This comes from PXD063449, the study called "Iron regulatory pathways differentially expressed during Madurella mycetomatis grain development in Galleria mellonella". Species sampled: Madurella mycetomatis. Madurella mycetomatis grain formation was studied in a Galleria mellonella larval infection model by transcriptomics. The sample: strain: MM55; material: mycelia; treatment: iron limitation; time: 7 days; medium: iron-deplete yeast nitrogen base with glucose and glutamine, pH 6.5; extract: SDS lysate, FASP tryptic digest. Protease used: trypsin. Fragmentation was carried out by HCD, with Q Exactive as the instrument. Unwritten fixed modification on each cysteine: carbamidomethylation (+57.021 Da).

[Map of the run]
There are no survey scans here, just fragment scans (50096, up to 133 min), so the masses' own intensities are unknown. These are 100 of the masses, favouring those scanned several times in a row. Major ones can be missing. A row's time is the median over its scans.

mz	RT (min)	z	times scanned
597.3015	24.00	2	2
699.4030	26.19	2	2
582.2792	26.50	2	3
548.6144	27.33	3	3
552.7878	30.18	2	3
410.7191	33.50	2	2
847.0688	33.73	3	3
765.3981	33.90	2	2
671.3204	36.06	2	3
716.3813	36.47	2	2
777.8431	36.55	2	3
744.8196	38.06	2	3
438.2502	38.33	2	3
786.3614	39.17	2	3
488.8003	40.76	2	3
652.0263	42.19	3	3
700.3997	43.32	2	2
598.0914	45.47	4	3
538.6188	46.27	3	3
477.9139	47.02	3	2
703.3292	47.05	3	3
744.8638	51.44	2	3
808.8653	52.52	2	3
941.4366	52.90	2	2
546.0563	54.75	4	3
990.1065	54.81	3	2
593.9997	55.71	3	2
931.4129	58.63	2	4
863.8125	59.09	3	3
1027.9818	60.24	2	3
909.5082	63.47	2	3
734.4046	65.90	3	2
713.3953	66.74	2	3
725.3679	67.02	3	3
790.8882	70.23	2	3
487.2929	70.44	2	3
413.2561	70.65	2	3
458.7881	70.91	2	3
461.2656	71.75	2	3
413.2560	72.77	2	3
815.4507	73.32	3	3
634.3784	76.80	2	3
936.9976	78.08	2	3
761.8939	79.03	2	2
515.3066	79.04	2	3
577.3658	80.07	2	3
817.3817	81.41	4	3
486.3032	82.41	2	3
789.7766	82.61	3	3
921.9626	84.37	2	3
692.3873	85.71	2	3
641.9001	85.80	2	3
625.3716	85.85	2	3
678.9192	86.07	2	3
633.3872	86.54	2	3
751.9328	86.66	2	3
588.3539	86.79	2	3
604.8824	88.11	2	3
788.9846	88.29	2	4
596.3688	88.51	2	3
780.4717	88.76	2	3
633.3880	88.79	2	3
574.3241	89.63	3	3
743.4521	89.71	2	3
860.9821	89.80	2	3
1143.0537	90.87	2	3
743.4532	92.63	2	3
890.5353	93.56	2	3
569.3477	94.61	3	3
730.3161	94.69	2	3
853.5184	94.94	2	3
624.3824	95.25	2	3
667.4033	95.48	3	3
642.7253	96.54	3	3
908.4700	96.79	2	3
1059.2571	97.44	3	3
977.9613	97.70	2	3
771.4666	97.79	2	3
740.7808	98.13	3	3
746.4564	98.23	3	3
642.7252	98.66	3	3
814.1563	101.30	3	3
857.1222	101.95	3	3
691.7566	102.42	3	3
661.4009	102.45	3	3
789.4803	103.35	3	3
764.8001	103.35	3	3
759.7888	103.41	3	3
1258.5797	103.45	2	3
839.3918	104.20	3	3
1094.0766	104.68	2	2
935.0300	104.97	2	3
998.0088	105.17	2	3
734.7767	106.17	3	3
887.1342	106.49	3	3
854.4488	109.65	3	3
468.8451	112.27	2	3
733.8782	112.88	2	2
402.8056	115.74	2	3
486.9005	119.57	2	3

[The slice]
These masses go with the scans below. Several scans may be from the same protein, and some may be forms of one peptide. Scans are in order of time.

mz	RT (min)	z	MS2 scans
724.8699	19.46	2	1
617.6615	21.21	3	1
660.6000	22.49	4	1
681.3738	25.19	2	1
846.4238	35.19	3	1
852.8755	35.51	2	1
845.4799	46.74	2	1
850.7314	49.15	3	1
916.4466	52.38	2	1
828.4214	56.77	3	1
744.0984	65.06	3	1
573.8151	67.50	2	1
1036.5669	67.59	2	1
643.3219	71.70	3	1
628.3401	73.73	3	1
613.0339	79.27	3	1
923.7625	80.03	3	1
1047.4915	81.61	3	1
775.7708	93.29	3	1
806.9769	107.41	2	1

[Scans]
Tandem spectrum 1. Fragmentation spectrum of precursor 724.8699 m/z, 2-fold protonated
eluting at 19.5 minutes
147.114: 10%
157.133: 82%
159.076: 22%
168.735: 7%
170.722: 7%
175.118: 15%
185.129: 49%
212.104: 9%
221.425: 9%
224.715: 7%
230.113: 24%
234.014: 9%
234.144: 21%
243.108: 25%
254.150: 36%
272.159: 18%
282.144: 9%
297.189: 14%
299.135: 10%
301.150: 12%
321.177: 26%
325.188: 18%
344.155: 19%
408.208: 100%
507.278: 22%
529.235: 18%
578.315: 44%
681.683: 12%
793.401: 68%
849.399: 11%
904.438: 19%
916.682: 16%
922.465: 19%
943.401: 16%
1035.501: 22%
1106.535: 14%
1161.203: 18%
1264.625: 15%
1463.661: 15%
Proposed peptide: AISAANQSQAVSSSK (prob. 99%)
Source protein: Morphogenesis-related protein MSB1 (MMYC01_202312, A0A175WDZ7)
Ion assignments: 408.208 = y4; 157.133 = a2; 793.401 = y8; 185.129 = b2; 578.315 = y6; 254.150 = b3-H2O; 321.177 = y3; 243.108 = internal-NQ; 230.113 = internal-SAA; 159.076 = internal-SA; 507.278 = y5; 1035.501 = y10; 234.144 = y2; 904.438 = y9-NH3; 344.155 = internal-QSQ; 272.159 = b3; 325.188 = b4-H2O; 1264.625 = y13; 1106.535 = y11; 147.114 = y1; 212.104 = internal-SAA-H2O

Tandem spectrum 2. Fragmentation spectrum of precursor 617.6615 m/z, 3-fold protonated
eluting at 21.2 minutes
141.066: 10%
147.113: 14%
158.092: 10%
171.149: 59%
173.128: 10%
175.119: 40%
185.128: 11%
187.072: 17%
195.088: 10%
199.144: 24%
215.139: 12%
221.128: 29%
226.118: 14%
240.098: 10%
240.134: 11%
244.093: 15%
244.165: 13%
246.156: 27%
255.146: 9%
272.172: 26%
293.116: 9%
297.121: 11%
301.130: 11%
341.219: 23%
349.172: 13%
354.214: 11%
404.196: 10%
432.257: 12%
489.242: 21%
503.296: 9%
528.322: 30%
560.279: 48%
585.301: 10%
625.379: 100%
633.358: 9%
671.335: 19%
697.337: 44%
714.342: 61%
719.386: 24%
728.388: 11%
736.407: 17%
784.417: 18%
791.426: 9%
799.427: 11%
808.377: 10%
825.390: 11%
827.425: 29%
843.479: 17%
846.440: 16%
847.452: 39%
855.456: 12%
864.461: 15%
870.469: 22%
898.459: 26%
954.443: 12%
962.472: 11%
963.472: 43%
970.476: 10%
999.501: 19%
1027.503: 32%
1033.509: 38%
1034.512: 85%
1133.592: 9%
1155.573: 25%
Proposed peptide: KGQLDELADQQPQKPR (prob. 99%)
Source protein: Morphogenesis-related protein MSB1 (MMYC01_202312, A0A175WDZ7)
Ion assignments: 625.379 = y5; 175.119 = y1; 528.322 = y4; 272.172 = y2; 671.335 = b6; 784.417 = b7; 736.407 = y6-NH3; 864.461 = y7-NH3; 855.456 = b8; 354.214 = internal-PQK; 158.092 = y1-NH3; 970.476 = b9; 255.146 = y2-NH3

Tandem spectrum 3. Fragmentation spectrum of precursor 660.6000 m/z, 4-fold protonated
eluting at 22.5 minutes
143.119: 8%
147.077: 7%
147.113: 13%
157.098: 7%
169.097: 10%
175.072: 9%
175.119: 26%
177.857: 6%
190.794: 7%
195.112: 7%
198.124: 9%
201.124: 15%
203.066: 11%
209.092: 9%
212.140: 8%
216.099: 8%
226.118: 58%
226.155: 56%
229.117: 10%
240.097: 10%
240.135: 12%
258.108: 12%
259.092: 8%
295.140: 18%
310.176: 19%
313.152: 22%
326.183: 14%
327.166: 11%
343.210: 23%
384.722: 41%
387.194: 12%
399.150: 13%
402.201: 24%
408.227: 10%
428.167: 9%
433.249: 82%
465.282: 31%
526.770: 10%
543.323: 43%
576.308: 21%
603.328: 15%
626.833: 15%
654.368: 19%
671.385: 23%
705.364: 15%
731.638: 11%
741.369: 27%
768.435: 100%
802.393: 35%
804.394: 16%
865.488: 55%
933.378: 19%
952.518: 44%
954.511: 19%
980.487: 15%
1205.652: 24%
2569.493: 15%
Proposed peptide: EQPKPAAPKEESAVPQSPPQTVPAR (prob. 90%)
Source protein: Morphogenesis-related protein MSB1 (MMYC01_202312, A0A175WDZ7)
Ion assignments: 768.435 = y7; 433.249 = y8²⁺; 226.118 = internal-QP; 226.155 = internal-PK; 865.488 = y8; 952.518 = y9; 543.323 = y5; 384.722 = y7²⁺; 465.282 = internal-PKPAA; 175.119 = y1; 343.210 = y3; 671.385 = y6; 313.152 = internal-PQS; 295.140 = internal-PQS-H2O; 705.364 = b7-NH3; 201.124 = internal-TV; 258.108 = b2; 240.135 = internal-PAA; 327.166 = a3; 169.097 = internal-PA; 240.097 = b2-H2O; 198.124 = internal-QP-CO; 216.099 = internal-QS; 259.092 = internal-EE; 195.112 = internal-PP

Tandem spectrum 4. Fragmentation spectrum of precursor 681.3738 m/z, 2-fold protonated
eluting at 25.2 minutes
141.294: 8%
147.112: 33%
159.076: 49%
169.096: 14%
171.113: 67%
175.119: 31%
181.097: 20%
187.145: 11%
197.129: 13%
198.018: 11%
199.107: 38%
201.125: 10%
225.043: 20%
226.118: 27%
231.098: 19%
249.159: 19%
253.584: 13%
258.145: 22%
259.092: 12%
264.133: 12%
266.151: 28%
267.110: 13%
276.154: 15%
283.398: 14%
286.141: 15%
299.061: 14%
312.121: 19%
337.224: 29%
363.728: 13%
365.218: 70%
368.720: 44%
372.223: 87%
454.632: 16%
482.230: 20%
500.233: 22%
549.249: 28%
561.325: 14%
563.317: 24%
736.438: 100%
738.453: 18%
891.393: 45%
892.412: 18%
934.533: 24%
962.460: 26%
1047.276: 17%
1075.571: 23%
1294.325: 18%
Proposed peptide: SAAPTPTPPAVPQK (prob. 65%)
Source protein: Morphogenesis-related protein MSB1 (MMYC01_202312, A0A175WDZ7), if the peptide is right
Ion assignments: 736.438 = y7; 372.223 = y3; 365.218 = internal-PPAV; 159.076 = b2; 368.720 = y7²⁺; 147.112 = y1; 266.151 = internal-PPA; 563.317 = internal-PTPPAV; 934.533 = y9; 258.145 = y2-NH3

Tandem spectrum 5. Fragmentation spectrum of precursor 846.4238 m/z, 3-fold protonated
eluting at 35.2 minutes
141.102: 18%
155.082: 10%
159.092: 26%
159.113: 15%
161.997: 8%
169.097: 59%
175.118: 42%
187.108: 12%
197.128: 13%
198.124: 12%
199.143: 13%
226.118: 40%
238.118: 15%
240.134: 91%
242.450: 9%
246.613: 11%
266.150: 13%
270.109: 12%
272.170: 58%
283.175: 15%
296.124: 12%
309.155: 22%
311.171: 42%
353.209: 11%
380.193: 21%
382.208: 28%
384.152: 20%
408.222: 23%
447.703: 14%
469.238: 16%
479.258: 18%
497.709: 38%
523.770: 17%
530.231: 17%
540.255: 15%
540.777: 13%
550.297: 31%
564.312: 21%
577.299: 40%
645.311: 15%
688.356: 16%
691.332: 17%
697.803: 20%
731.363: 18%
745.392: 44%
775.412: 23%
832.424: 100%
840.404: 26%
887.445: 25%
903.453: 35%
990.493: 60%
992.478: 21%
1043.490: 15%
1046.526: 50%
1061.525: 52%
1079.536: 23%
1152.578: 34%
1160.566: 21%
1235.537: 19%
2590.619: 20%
Proposed peptide: APAAAPAPQPESAPQ[Deamidated]PPAPVDDTAAAK (prob. 35%); alternatively APAAAPAPQPESAPQPPAPVDDTAAAK via the M+1 peak (prob. 30%); alternatively APAAAPAPQ[Deamidated]PESAPQPPAPVDDTAAAK (prob. 25%)
Source protein: Morphogenesis-related protein MSB1 (MMYC01_202312, A0A175WDZ7)
Ion assignments (best match): 240.134 = b3; 169.097 = b2; 311.171 = b4; 577.299 = internal-PPAPVD; 1152.578 = y12; 550.297 = b7; 382.208 = b5; 887.445 = y9; 408.222 = internal-PAAAP; 775.412 = b9; 141.102 = a2; 479.258 = b6; 691.332 = y7; 283.175 = a4; 266.150 = internal-PAP

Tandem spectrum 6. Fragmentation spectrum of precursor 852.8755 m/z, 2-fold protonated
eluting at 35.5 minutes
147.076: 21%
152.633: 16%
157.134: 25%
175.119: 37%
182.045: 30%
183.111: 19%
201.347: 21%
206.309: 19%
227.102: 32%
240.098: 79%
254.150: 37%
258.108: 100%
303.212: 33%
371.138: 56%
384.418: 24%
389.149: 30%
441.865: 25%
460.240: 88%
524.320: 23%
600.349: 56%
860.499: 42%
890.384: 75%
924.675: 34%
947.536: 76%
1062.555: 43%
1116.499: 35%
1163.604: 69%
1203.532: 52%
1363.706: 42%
Proposed peptide: EQMISPEPDMSPESK (prob. 90%)
Source protein: Morphogenesis-related protein MSB1 (MMYC01_202312, A0A175WDZ7)
Ion assignments: 258.108 = b2; 460.240 = y4; 240.098 = b2-H2O; 890.384 = y8; 371.138 = b3-H2O; 1203.532 = y11; 1116.499 = y10; 227.102 = internal-PE; 389.149 = b3

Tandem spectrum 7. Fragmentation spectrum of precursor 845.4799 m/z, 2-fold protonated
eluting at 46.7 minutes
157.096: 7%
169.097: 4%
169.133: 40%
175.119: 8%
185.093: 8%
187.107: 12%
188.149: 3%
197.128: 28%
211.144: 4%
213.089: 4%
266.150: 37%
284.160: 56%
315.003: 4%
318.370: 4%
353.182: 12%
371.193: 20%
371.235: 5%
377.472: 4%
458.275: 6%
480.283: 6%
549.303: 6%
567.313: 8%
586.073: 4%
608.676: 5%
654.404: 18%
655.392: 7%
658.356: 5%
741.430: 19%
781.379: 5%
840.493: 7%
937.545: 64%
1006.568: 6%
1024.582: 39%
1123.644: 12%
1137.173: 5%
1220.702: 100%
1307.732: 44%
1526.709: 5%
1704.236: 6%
Proposed peptide: VSPVSPVSPVSPVSPVR (prob. 99%)
Source protein: Morphogenesis-related protein MSB1 (MMYC01_202312, A0A175WDZ7)
Ion assignments: 1220.702 = y12; 937.545 = y9; 284.160 = b3; 1307.732 = y13; 169.133 = internal-PV-CO; 1024.582 = y10; 266.150 = b3-H2O; 197.128 = internal-PV; 371.193 = internal-SPVS; 741.430 = y7; 1123.644 = y11; 187.107 = b2; 567.313 = b6; 185.093 = internal-SP; 175.119 = y1; 840.493 = y8; 157.096 = internal-SP-CO; 480.283 = internal-PVSPV; 1006.568 = y10-H2O; 458.275 = y4; 549.303 = b6-H2O; 371.235 = y3; 169.097 = b2-H2O

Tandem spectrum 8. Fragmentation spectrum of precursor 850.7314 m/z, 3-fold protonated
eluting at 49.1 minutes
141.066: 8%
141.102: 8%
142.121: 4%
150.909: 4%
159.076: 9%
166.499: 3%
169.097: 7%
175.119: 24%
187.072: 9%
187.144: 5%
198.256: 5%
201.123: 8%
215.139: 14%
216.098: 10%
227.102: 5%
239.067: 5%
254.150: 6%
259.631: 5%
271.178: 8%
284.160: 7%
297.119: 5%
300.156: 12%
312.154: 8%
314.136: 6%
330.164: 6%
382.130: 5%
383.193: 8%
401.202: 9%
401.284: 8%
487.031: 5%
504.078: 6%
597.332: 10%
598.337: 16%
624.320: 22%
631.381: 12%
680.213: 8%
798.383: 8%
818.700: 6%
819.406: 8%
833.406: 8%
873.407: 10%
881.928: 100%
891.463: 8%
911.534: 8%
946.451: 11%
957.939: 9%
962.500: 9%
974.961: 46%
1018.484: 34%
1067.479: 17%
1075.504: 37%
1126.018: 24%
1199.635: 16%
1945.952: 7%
Proposed peptide: ADLTNSGEPAMTDREAMETELIR (prob. 99%)
Source protein: dynamin GTPase (MMYC01_202811, A0A175W8B4)
Ion assignments: 881.928 = y15²⁺; 974.961 = y17²⁺; 1075.504 = y19²⁺; 1018.484 = y18²⁺; 175.119 = y1; 1126.018 = y20²⁺; 624.320 = y10²⁺; 215.139 = internal-LT; 631.381 = y5; 300.156 = b3; 946.451 = y16²⁺; 216.098 = internal-TN; 873.407 = y15-NH3²⁺; 962.500 = y8; 159.076 = a2; 187.072 = b2; 401.202 = b4; 833.406 = y14²⁺; 401.284 = y3; 383.193 = b4-H2O; 891.463 = y7; 271.178 = y2-NH3; 141.102 = internal-PA-CO; 169.097 = internal-PA; 187.144 = internal-LT-CO; 227.102 = internal-EP

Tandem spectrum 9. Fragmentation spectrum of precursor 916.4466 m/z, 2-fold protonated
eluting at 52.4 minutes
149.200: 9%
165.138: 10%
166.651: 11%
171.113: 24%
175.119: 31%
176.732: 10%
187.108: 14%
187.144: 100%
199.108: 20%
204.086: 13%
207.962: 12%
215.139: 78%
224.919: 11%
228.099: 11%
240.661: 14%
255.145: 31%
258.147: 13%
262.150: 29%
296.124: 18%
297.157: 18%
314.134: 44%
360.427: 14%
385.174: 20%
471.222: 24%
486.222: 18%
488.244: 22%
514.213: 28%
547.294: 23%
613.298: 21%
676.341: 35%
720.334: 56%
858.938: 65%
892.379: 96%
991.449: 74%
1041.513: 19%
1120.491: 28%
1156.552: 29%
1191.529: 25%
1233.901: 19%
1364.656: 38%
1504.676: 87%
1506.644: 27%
Proposed peptide: TLIPTDAEVGDMTPESR (prob. 90%)
Source protein: N-acetylglucosamine-induced protein 1 (MMYC01_209806, A0A175VP64)
Ion assignments: 187.144 = a2; 892.379 = y8; 215.139 = b2; 991.449 = y9; 720.334 = y6; 314.134 = internal-PTD; 175.119 = y1; 262.150 = y2; 1120.491 = y10; 514.213 = internal-PTDAE; 1191.529 = y11; 171.113 = internal-PT-CO; 471.222 = y4-NH3; 488.244 = y4; 199.108 = internal-PT; 385.174 = internal-PTDA; 296.124 = internal-PTD-H2O

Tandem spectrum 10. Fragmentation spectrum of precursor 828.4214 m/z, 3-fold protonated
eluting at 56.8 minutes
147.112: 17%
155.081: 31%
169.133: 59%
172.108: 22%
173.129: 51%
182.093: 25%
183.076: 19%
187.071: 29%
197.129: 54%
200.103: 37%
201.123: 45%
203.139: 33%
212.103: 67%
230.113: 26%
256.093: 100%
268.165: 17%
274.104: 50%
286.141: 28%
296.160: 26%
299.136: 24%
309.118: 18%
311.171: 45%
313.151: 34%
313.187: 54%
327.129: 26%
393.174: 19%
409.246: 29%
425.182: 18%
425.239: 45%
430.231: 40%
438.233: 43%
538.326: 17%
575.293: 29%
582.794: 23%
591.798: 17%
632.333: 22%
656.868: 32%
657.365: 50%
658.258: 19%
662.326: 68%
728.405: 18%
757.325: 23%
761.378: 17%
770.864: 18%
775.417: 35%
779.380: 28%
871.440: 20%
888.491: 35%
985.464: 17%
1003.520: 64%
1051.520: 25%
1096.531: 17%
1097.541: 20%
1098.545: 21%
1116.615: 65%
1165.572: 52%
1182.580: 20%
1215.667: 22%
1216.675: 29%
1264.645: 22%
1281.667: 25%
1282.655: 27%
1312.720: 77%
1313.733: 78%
Proposed peptide: no peptide assigned
Part of the spectrum fits: ADSAPVIDLLSHGYAK (2+), giving 147.112 = y1; 187.071 = b2; 274.104 = b3; 438.233 = y4; 575.293 = y5; 662.326 = y6; 888.491 = y8; 1003.520 = y9; 1215.667 = y11; 1312.720 = y12

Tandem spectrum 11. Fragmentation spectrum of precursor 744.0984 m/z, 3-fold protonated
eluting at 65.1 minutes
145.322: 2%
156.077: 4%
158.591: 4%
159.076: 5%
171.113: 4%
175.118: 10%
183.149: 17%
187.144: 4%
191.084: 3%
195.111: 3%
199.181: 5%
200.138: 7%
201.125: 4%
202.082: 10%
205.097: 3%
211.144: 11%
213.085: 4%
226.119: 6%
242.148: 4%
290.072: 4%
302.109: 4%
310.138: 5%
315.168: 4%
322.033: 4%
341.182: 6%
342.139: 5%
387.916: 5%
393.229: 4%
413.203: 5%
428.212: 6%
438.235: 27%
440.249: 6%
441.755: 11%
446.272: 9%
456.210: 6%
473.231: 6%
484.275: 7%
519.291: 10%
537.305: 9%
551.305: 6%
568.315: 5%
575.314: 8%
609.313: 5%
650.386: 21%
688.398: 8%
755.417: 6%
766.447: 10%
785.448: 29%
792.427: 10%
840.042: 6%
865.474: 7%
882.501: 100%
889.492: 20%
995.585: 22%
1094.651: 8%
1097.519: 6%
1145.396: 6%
Proposed peptide: GTSNLLLPPDKVLPPIETAVR (prob. 99%)
Source protein: Morphogenesis-related protein MSB1 (MMYC01_202312, A0A175WDZ7)
Ion assignments: 882.501 = y8; 785.448 = y7; 438.235 = internal-PPDK; 995.585 = y9; 650.386 = internal-PPDKVL; 183.149 = internal-LP-CO; 211.144 = internal-LP; 441.755 = y8²⁺; 175.118 = y1; 766.447 = y14²⁺; 202.082 = internal-SN; 446.272 = y4; 537.305 = internal-PPDKV; 688.398 = y6; 575.314 = y5; 1094.651 = y10; 865.474 = y8-NH3; 473.231 = b5; 440.249 = internal-PDKV; 341.182 = internal-PDK; 456.210 = b5-NH3; 310.138 = internal-PPD; 342.139 = b4-H2O; 568.315 = b6-H2O; 159.076 = b2; 315.168 = internal-SNL; 393.229 = y7²⁺; 213.085 = internal-PD; 171.113 = internal-AV; 195.111 = internal-PP

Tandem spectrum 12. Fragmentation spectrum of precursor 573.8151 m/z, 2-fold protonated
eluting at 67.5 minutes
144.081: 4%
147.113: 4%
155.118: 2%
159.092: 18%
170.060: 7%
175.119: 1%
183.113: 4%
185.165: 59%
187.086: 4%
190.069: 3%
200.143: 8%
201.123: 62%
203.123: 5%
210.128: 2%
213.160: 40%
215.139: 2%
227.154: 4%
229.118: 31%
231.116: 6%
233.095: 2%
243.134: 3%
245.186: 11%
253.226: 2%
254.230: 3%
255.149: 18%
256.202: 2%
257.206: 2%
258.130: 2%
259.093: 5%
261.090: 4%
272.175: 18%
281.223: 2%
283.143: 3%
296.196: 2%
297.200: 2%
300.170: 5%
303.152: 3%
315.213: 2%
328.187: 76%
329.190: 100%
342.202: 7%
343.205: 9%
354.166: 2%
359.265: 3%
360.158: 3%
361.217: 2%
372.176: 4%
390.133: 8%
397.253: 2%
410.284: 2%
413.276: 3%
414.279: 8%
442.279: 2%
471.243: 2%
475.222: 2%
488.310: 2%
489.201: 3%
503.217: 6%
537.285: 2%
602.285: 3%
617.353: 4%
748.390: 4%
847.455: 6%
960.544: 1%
Proposed peptide: WLVMEELVK (prob. 90%)
Source protein: Morphogenesis-related protein MSB1 (MMYC01_202312, A0A175WDZ7)
Ion assignments: 159.092 = imm W; 272.175 = a2; 847.455 = y7; 300.170 = b2; 748.390 = y6; 147.113 = y1; 617.353 = y5; 359.265 = y3; 488.310 = y4; 960.544 = y8

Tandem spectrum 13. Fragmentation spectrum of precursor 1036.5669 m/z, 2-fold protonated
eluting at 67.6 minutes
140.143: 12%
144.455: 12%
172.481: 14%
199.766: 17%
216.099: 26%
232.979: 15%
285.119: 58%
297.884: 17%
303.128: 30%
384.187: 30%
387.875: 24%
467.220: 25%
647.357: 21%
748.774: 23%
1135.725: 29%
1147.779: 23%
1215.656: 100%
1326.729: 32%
Proposed peptide: TNSVLTLQPSILNEASSAVK (prob. 60%)
Source protein: Morphogenesis-related protein MSB1 (MMYC01_202312, A0A175WDZ7), if the peptide is right
Ion assignments: 1215.656 = y12; 285.119 = b3-H2O; 303.128 = b3; 384.187 = b4-H2O; 216.099 = b2

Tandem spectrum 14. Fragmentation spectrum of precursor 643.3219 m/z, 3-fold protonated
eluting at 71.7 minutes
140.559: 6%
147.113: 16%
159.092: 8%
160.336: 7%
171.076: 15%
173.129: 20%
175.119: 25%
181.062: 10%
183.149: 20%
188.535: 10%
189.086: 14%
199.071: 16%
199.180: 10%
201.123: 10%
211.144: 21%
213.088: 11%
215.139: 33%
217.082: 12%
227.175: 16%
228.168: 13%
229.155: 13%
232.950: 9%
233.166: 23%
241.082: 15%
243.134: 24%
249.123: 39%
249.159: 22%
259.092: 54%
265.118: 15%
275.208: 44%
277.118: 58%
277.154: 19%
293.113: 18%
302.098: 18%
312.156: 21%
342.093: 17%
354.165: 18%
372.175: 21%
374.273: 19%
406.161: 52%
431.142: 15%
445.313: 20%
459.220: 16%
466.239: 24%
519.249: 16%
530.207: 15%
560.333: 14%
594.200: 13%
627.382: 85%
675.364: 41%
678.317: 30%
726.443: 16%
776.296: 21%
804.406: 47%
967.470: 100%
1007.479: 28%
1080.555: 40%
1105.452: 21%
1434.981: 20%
Proposed peptide: ESLFEELLYEDDAVKK (prob. 99%)
Source protein: dynamin GTPase (MMYC01_202811, A0A175W8B4)
Ion assignments: 967.470 = y8; 406.161 = internal-FEE; 804.406 = y7; 275.208 = y2; 675.364 = y6; 1080.555 = y9; 312.156 = b3-H2O; 372.175 = internal-EEL; 445.313 = y4; 374.273 = y3; 302.098 = internal-DDA; 354.165 = internal-EEL-H2O; 199.071 = b2-H2O; 147.113 = y1; 459.220 = b4-H2O; 431.142 = internal-EDDA; 189.086 = a2; 560.333 = y5; 217.082 = b2

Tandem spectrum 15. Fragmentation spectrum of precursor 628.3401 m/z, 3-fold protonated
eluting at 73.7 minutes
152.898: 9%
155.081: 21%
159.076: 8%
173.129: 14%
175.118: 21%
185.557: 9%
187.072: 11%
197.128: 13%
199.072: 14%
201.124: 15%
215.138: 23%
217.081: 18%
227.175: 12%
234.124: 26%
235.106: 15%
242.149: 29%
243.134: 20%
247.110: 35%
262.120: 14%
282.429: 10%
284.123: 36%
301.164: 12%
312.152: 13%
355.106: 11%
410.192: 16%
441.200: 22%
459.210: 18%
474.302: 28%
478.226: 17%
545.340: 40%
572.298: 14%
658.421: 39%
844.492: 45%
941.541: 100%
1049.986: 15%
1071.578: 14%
Proposed peptide: LESELQLEPGELASIVR (prob. 99%)
Source protein: Morphogenesis-related protein MSB1 (MMYC01_202312, A0A175WDZ7)
Ion assignments: 941.541 = y9; 844.492 = y8; 545.340 = y5; 658.421 = y6; 284.123 = internal-EPG; 242.149 = internal-LQ; 474.302 = y4; 215.138 = a2; 441.200 = b4-H2O; 155.081 = internal-PG; 175.118 = y1; 243.134 = b2; 459.210 = b4; 217.081 = internal-ES; 201.124 = internal-SI; 199.072 = internal-ES-H2O; 173.129 = internal-SI-CO; 572.298 = b5; 312.152 = b3-H2O; 187.072 = internal-GE; 159.076 = internal-AS

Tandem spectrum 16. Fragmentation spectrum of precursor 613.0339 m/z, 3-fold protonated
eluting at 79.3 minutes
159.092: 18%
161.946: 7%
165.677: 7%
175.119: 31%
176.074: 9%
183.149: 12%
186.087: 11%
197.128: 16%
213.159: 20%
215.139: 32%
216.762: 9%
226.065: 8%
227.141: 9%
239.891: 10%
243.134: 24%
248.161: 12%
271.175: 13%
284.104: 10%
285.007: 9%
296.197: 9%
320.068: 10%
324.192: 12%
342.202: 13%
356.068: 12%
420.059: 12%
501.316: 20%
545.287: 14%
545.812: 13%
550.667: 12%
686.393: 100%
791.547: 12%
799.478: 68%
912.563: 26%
Proposed peptide: EIVLTAGQLILGQGGVIR (prob. 90%)
Source protein: 37S ribosomal protein MRP17, mitochondrial (MMYC01_201250, A0A175WG49)
Ion assignments: 686.393 = y7; 799.478 = y8; 215.139 = a2; 175.119 = y1; 912.563 = y9; 243.134 = b2; 501.316 = y5; 213.159 = internal-IV; 342.202 = b3; 271.175 = y2-NH3; 324.192 = b3-H2O; 186.087 = internal-GQ

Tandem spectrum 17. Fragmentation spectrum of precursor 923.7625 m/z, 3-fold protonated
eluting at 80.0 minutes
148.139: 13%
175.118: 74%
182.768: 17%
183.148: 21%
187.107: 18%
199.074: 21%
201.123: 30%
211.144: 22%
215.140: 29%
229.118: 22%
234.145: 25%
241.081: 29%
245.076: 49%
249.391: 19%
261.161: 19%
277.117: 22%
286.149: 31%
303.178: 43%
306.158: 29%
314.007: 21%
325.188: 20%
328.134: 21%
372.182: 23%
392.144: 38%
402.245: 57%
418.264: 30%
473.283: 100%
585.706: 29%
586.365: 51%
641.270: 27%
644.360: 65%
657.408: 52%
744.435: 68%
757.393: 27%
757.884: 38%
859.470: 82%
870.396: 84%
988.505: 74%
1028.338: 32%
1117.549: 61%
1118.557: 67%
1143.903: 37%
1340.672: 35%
Proposed peptide: FEDIGFASALEEEDVEEDSALAVQR (prob. 99%)
Source protein: Morphogenesis-related protein MSB1 (MMYC01_202312, A0A175WDZ7)
Ion assignments: 473.283 = y4; 859.470 = y8; 988.505 = y9; 175.118 = y1; 744.435 = y7; 1118.557 = y10+i; 1117.549 = y10; 402.245 = y3; 657.408 = y6; 586.365 = y5; 245.076 = internal-ED; 303.178 = y2; 392.144 = b3; 286.149 = y2-NH3; 201.123 = internal-DI-CO; 277.117 = b2; 229.118 = internal-DI

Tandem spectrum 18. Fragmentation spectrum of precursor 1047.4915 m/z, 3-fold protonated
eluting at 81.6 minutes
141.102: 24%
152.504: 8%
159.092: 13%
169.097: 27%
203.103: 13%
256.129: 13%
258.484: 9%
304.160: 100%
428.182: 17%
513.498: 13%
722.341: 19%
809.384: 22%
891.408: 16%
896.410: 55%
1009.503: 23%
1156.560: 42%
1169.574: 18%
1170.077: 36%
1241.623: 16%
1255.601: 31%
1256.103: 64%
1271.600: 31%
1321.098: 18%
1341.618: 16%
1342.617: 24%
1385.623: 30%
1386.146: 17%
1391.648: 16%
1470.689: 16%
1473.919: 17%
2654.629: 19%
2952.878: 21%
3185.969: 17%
Proposed peptide: TTPASGN[Deamidated]GDLGRPTTPSWADFLSSGFVDER via the M+1 peak (prob. 90%)
Source protein: Morphogenesis-related protein MSB1 (MMYC01_202312, A0A175WDZ7)
Ion assignments: 304.160 = y2; 1256.103 = y23²⁺+i; 896.410 = y8; 1156.560 = y10; 1170.077 = y21²⁺+i; 1255.601 = y23²⁺; 1271.600 = y11; 169.097 = internal-PA; 1342.617 = y12; 141.102 = internal-PA-CO; 1009.503 = y9; 809.384 = y7; 722.341 = y6; 1169.574 = y21²⁺; 1341.618 = y25²⁺; 256.129 = internal-PAS; 159.092 = imm W; 203.103 = b2

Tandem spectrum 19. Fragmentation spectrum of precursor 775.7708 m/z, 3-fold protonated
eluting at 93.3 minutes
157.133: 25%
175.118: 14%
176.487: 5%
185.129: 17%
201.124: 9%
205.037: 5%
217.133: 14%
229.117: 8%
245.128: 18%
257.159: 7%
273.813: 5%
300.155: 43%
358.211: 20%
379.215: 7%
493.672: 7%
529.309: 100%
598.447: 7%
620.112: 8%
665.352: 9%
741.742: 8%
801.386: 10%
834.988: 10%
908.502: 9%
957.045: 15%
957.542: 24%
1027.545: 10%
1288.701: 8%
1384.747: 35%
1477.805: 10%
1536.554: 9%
Proposed peptide: ALDLPFLLLPFRPTSDPSAVR (prob. 90%)
Source protein: Morphogenesis-related protein MSB1 (MMYC01_202312, A0A175WDZ7)
Ion assignments: 529.309 = y5; 300.155 = b3; 157.133 = a2; 957.542 = y17²⁺+i; 358.211 = internal-LPF; 245.128 = internal-PF; 185.129 = b2; 957.045 = y17²⁺; 175.118 = y1; 217.133 = internal-PF-CO; 834.988 = y15²⁺; 665.352 = y12²⁺; 908.502 = y16²⁺; 201.124 = internal-LD-CO; 229.117 = internal-LD; 257.159 = y2-NH3

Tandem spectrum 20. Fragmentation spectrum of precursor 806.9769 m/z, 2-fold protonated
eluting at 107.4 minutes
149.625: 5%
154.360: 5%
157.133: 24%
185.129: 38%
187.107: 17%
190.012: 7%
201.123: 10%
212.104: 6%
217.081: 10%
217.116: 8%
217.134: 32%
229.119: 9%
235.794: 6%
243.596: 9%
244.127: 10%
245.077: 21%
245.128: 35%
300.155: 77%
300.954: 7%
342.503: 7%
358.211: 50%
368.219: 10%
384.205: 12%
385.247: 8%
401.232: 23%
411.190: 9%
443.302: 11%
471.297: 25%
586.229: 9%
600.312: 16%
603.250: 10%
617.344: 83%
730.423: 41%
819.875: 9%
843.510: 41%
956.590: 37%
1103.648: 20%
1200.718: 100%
Proposed peptide: ALDLPFLLLPFRPT (prob. 99%)
Source protein: Morphogenesis-related protein MSB1 (MMYC01_202312, A0A175WDZ7)
Ion assignments: 1200.718 = y10; 617.344 = y5; 300.155 = b3; 358.211 = internal-LPF; 843.510 = y7; 730.423 = y6; 185.129 = b2; 956.590 = y8; 245.128 = internal-PF; 217.134 = internal-PF-CO; 471.297 = internal-LPFL; 157.133 = a2; 401.232 = internal-PFR; 1103.648 = y9; 600.312 = y5-NH3; 201.123 = internal-LD-CO; 229.119 = internal-LD; 217.116 = y2

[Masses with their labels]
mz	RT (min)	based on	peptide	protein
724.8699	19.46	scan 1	AISAANQSQAVSSSK	Morphogenesis-related protein MSB1 (A0A175WDZ7)
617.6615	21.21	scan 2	KGQLDELADQQPQKPR	Morphogenesis-related protein MSB1 (A0A175WDZ7)
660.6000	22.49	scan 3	EQPKPAAPKEESAVPQSPPQTVPAR	Morphogenesis-related protein MSB1 (A0A175WDZ7)
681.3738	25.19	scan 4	SAAPTPTPPAVPQK (uncertain)	Morphogenesis-related protein MSB1 (A0A175WDZ7), if the peptide is right
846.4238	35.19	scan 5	APAAAPAPQPESAPQ[Deamidated]PPAPVDDTAAAK (uncertain)	Morphogenesis-related protein MSB1 (A0A175WDZ7)
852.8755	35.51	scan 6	EQMISPEPDMSPESK	Morphogenesis-related protein MSB1 (A0A175WDZ7)
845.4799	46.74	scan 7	VSPVSPVSPVSPVSPVR	Morphogenesis-related protein MSB1 (A0A175WDZ7)
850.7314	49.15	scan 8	ADLTNSGEPAMTDREAMETELIR	dynamin GTPase (A0A175W8B4)
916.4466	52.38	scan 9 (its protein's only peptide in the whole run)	TLIPTDAEVGDMTPESR	N-acetylglucosamine-induced protein 1 (A0A175VP64) (rests on one peptide)
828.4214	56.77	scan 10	unassigned	-
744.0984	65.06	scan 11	GTSNLLLPPDKVLPPIETAVR	Morphogenesis-related protein MSB1 (A0A175WDZ7)
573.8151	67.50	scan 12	WLVMEELVK	Morphogenesis-related protein MSB1 (A0A175WDZ7)
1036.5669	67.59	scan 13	TNSVLTLQPSILNEASSAVK (uncertain)	Morphogenesis-related protein MSB1 (A0A175WDZ7), if the peptide is right
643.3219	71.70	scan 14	ESLFEELLYEDDAVKK	dynamin GTPase (A0A175W8B4)
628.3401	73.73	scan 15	LESELQLEPGELASIVR	Morphogenesis-related protein MSB1 (A0A175WDZ7)
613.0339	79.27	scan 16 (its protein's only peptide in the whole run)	EIVLTAGQLILGQGGVIR	37S ribosomal protein MRP17, mitochondrial (A0A175WG49) (rests on one peptide)
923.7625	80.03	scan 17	FEDIGFASALEEEDVEEDSALAVQR	Morphogenesis-related protein MSB1 (A0A175WDZ7)
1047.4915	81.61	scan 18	TTPASGN[Deamidated]GDLGRPTTPSWADFLSSGFVDER via the M+1 peak	Morphogenesis-related protein MSB1 (A0A175WDZ7)
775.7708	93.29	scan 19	ALDLPFLLLPFRPTSDPSAVR	Morphogenesis-related protein MSB1 (A0A175WDZ7)
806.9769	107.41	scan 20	ALDLPFLLLPFRPT	Morphogenesis-related protein MSB1 (A0A175WDZ7)

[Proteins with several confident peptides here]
- Scans 1, 2, 3, 5, 6, 7, 11, 12, 15, 17, 18, 19 and 20: 13 peptides of Morphogenesis-related protein MSB1 (MMYC01_202312, A0A175WDZ7). These scans cover residues 16-31, 61-81, 329-343, 356-380, 387-437, 448-464, 506-514, 760-774, 841-865 and 870-913 of its 1065 residues. Scans 4 and 13 may belong here too.
- Scans 8 and 14: 2 peptides of dynamin GTPase (MMYC01_202811, A0A175W8B4). These scans cover residues 695-717 and 762-777 of its 800 residues.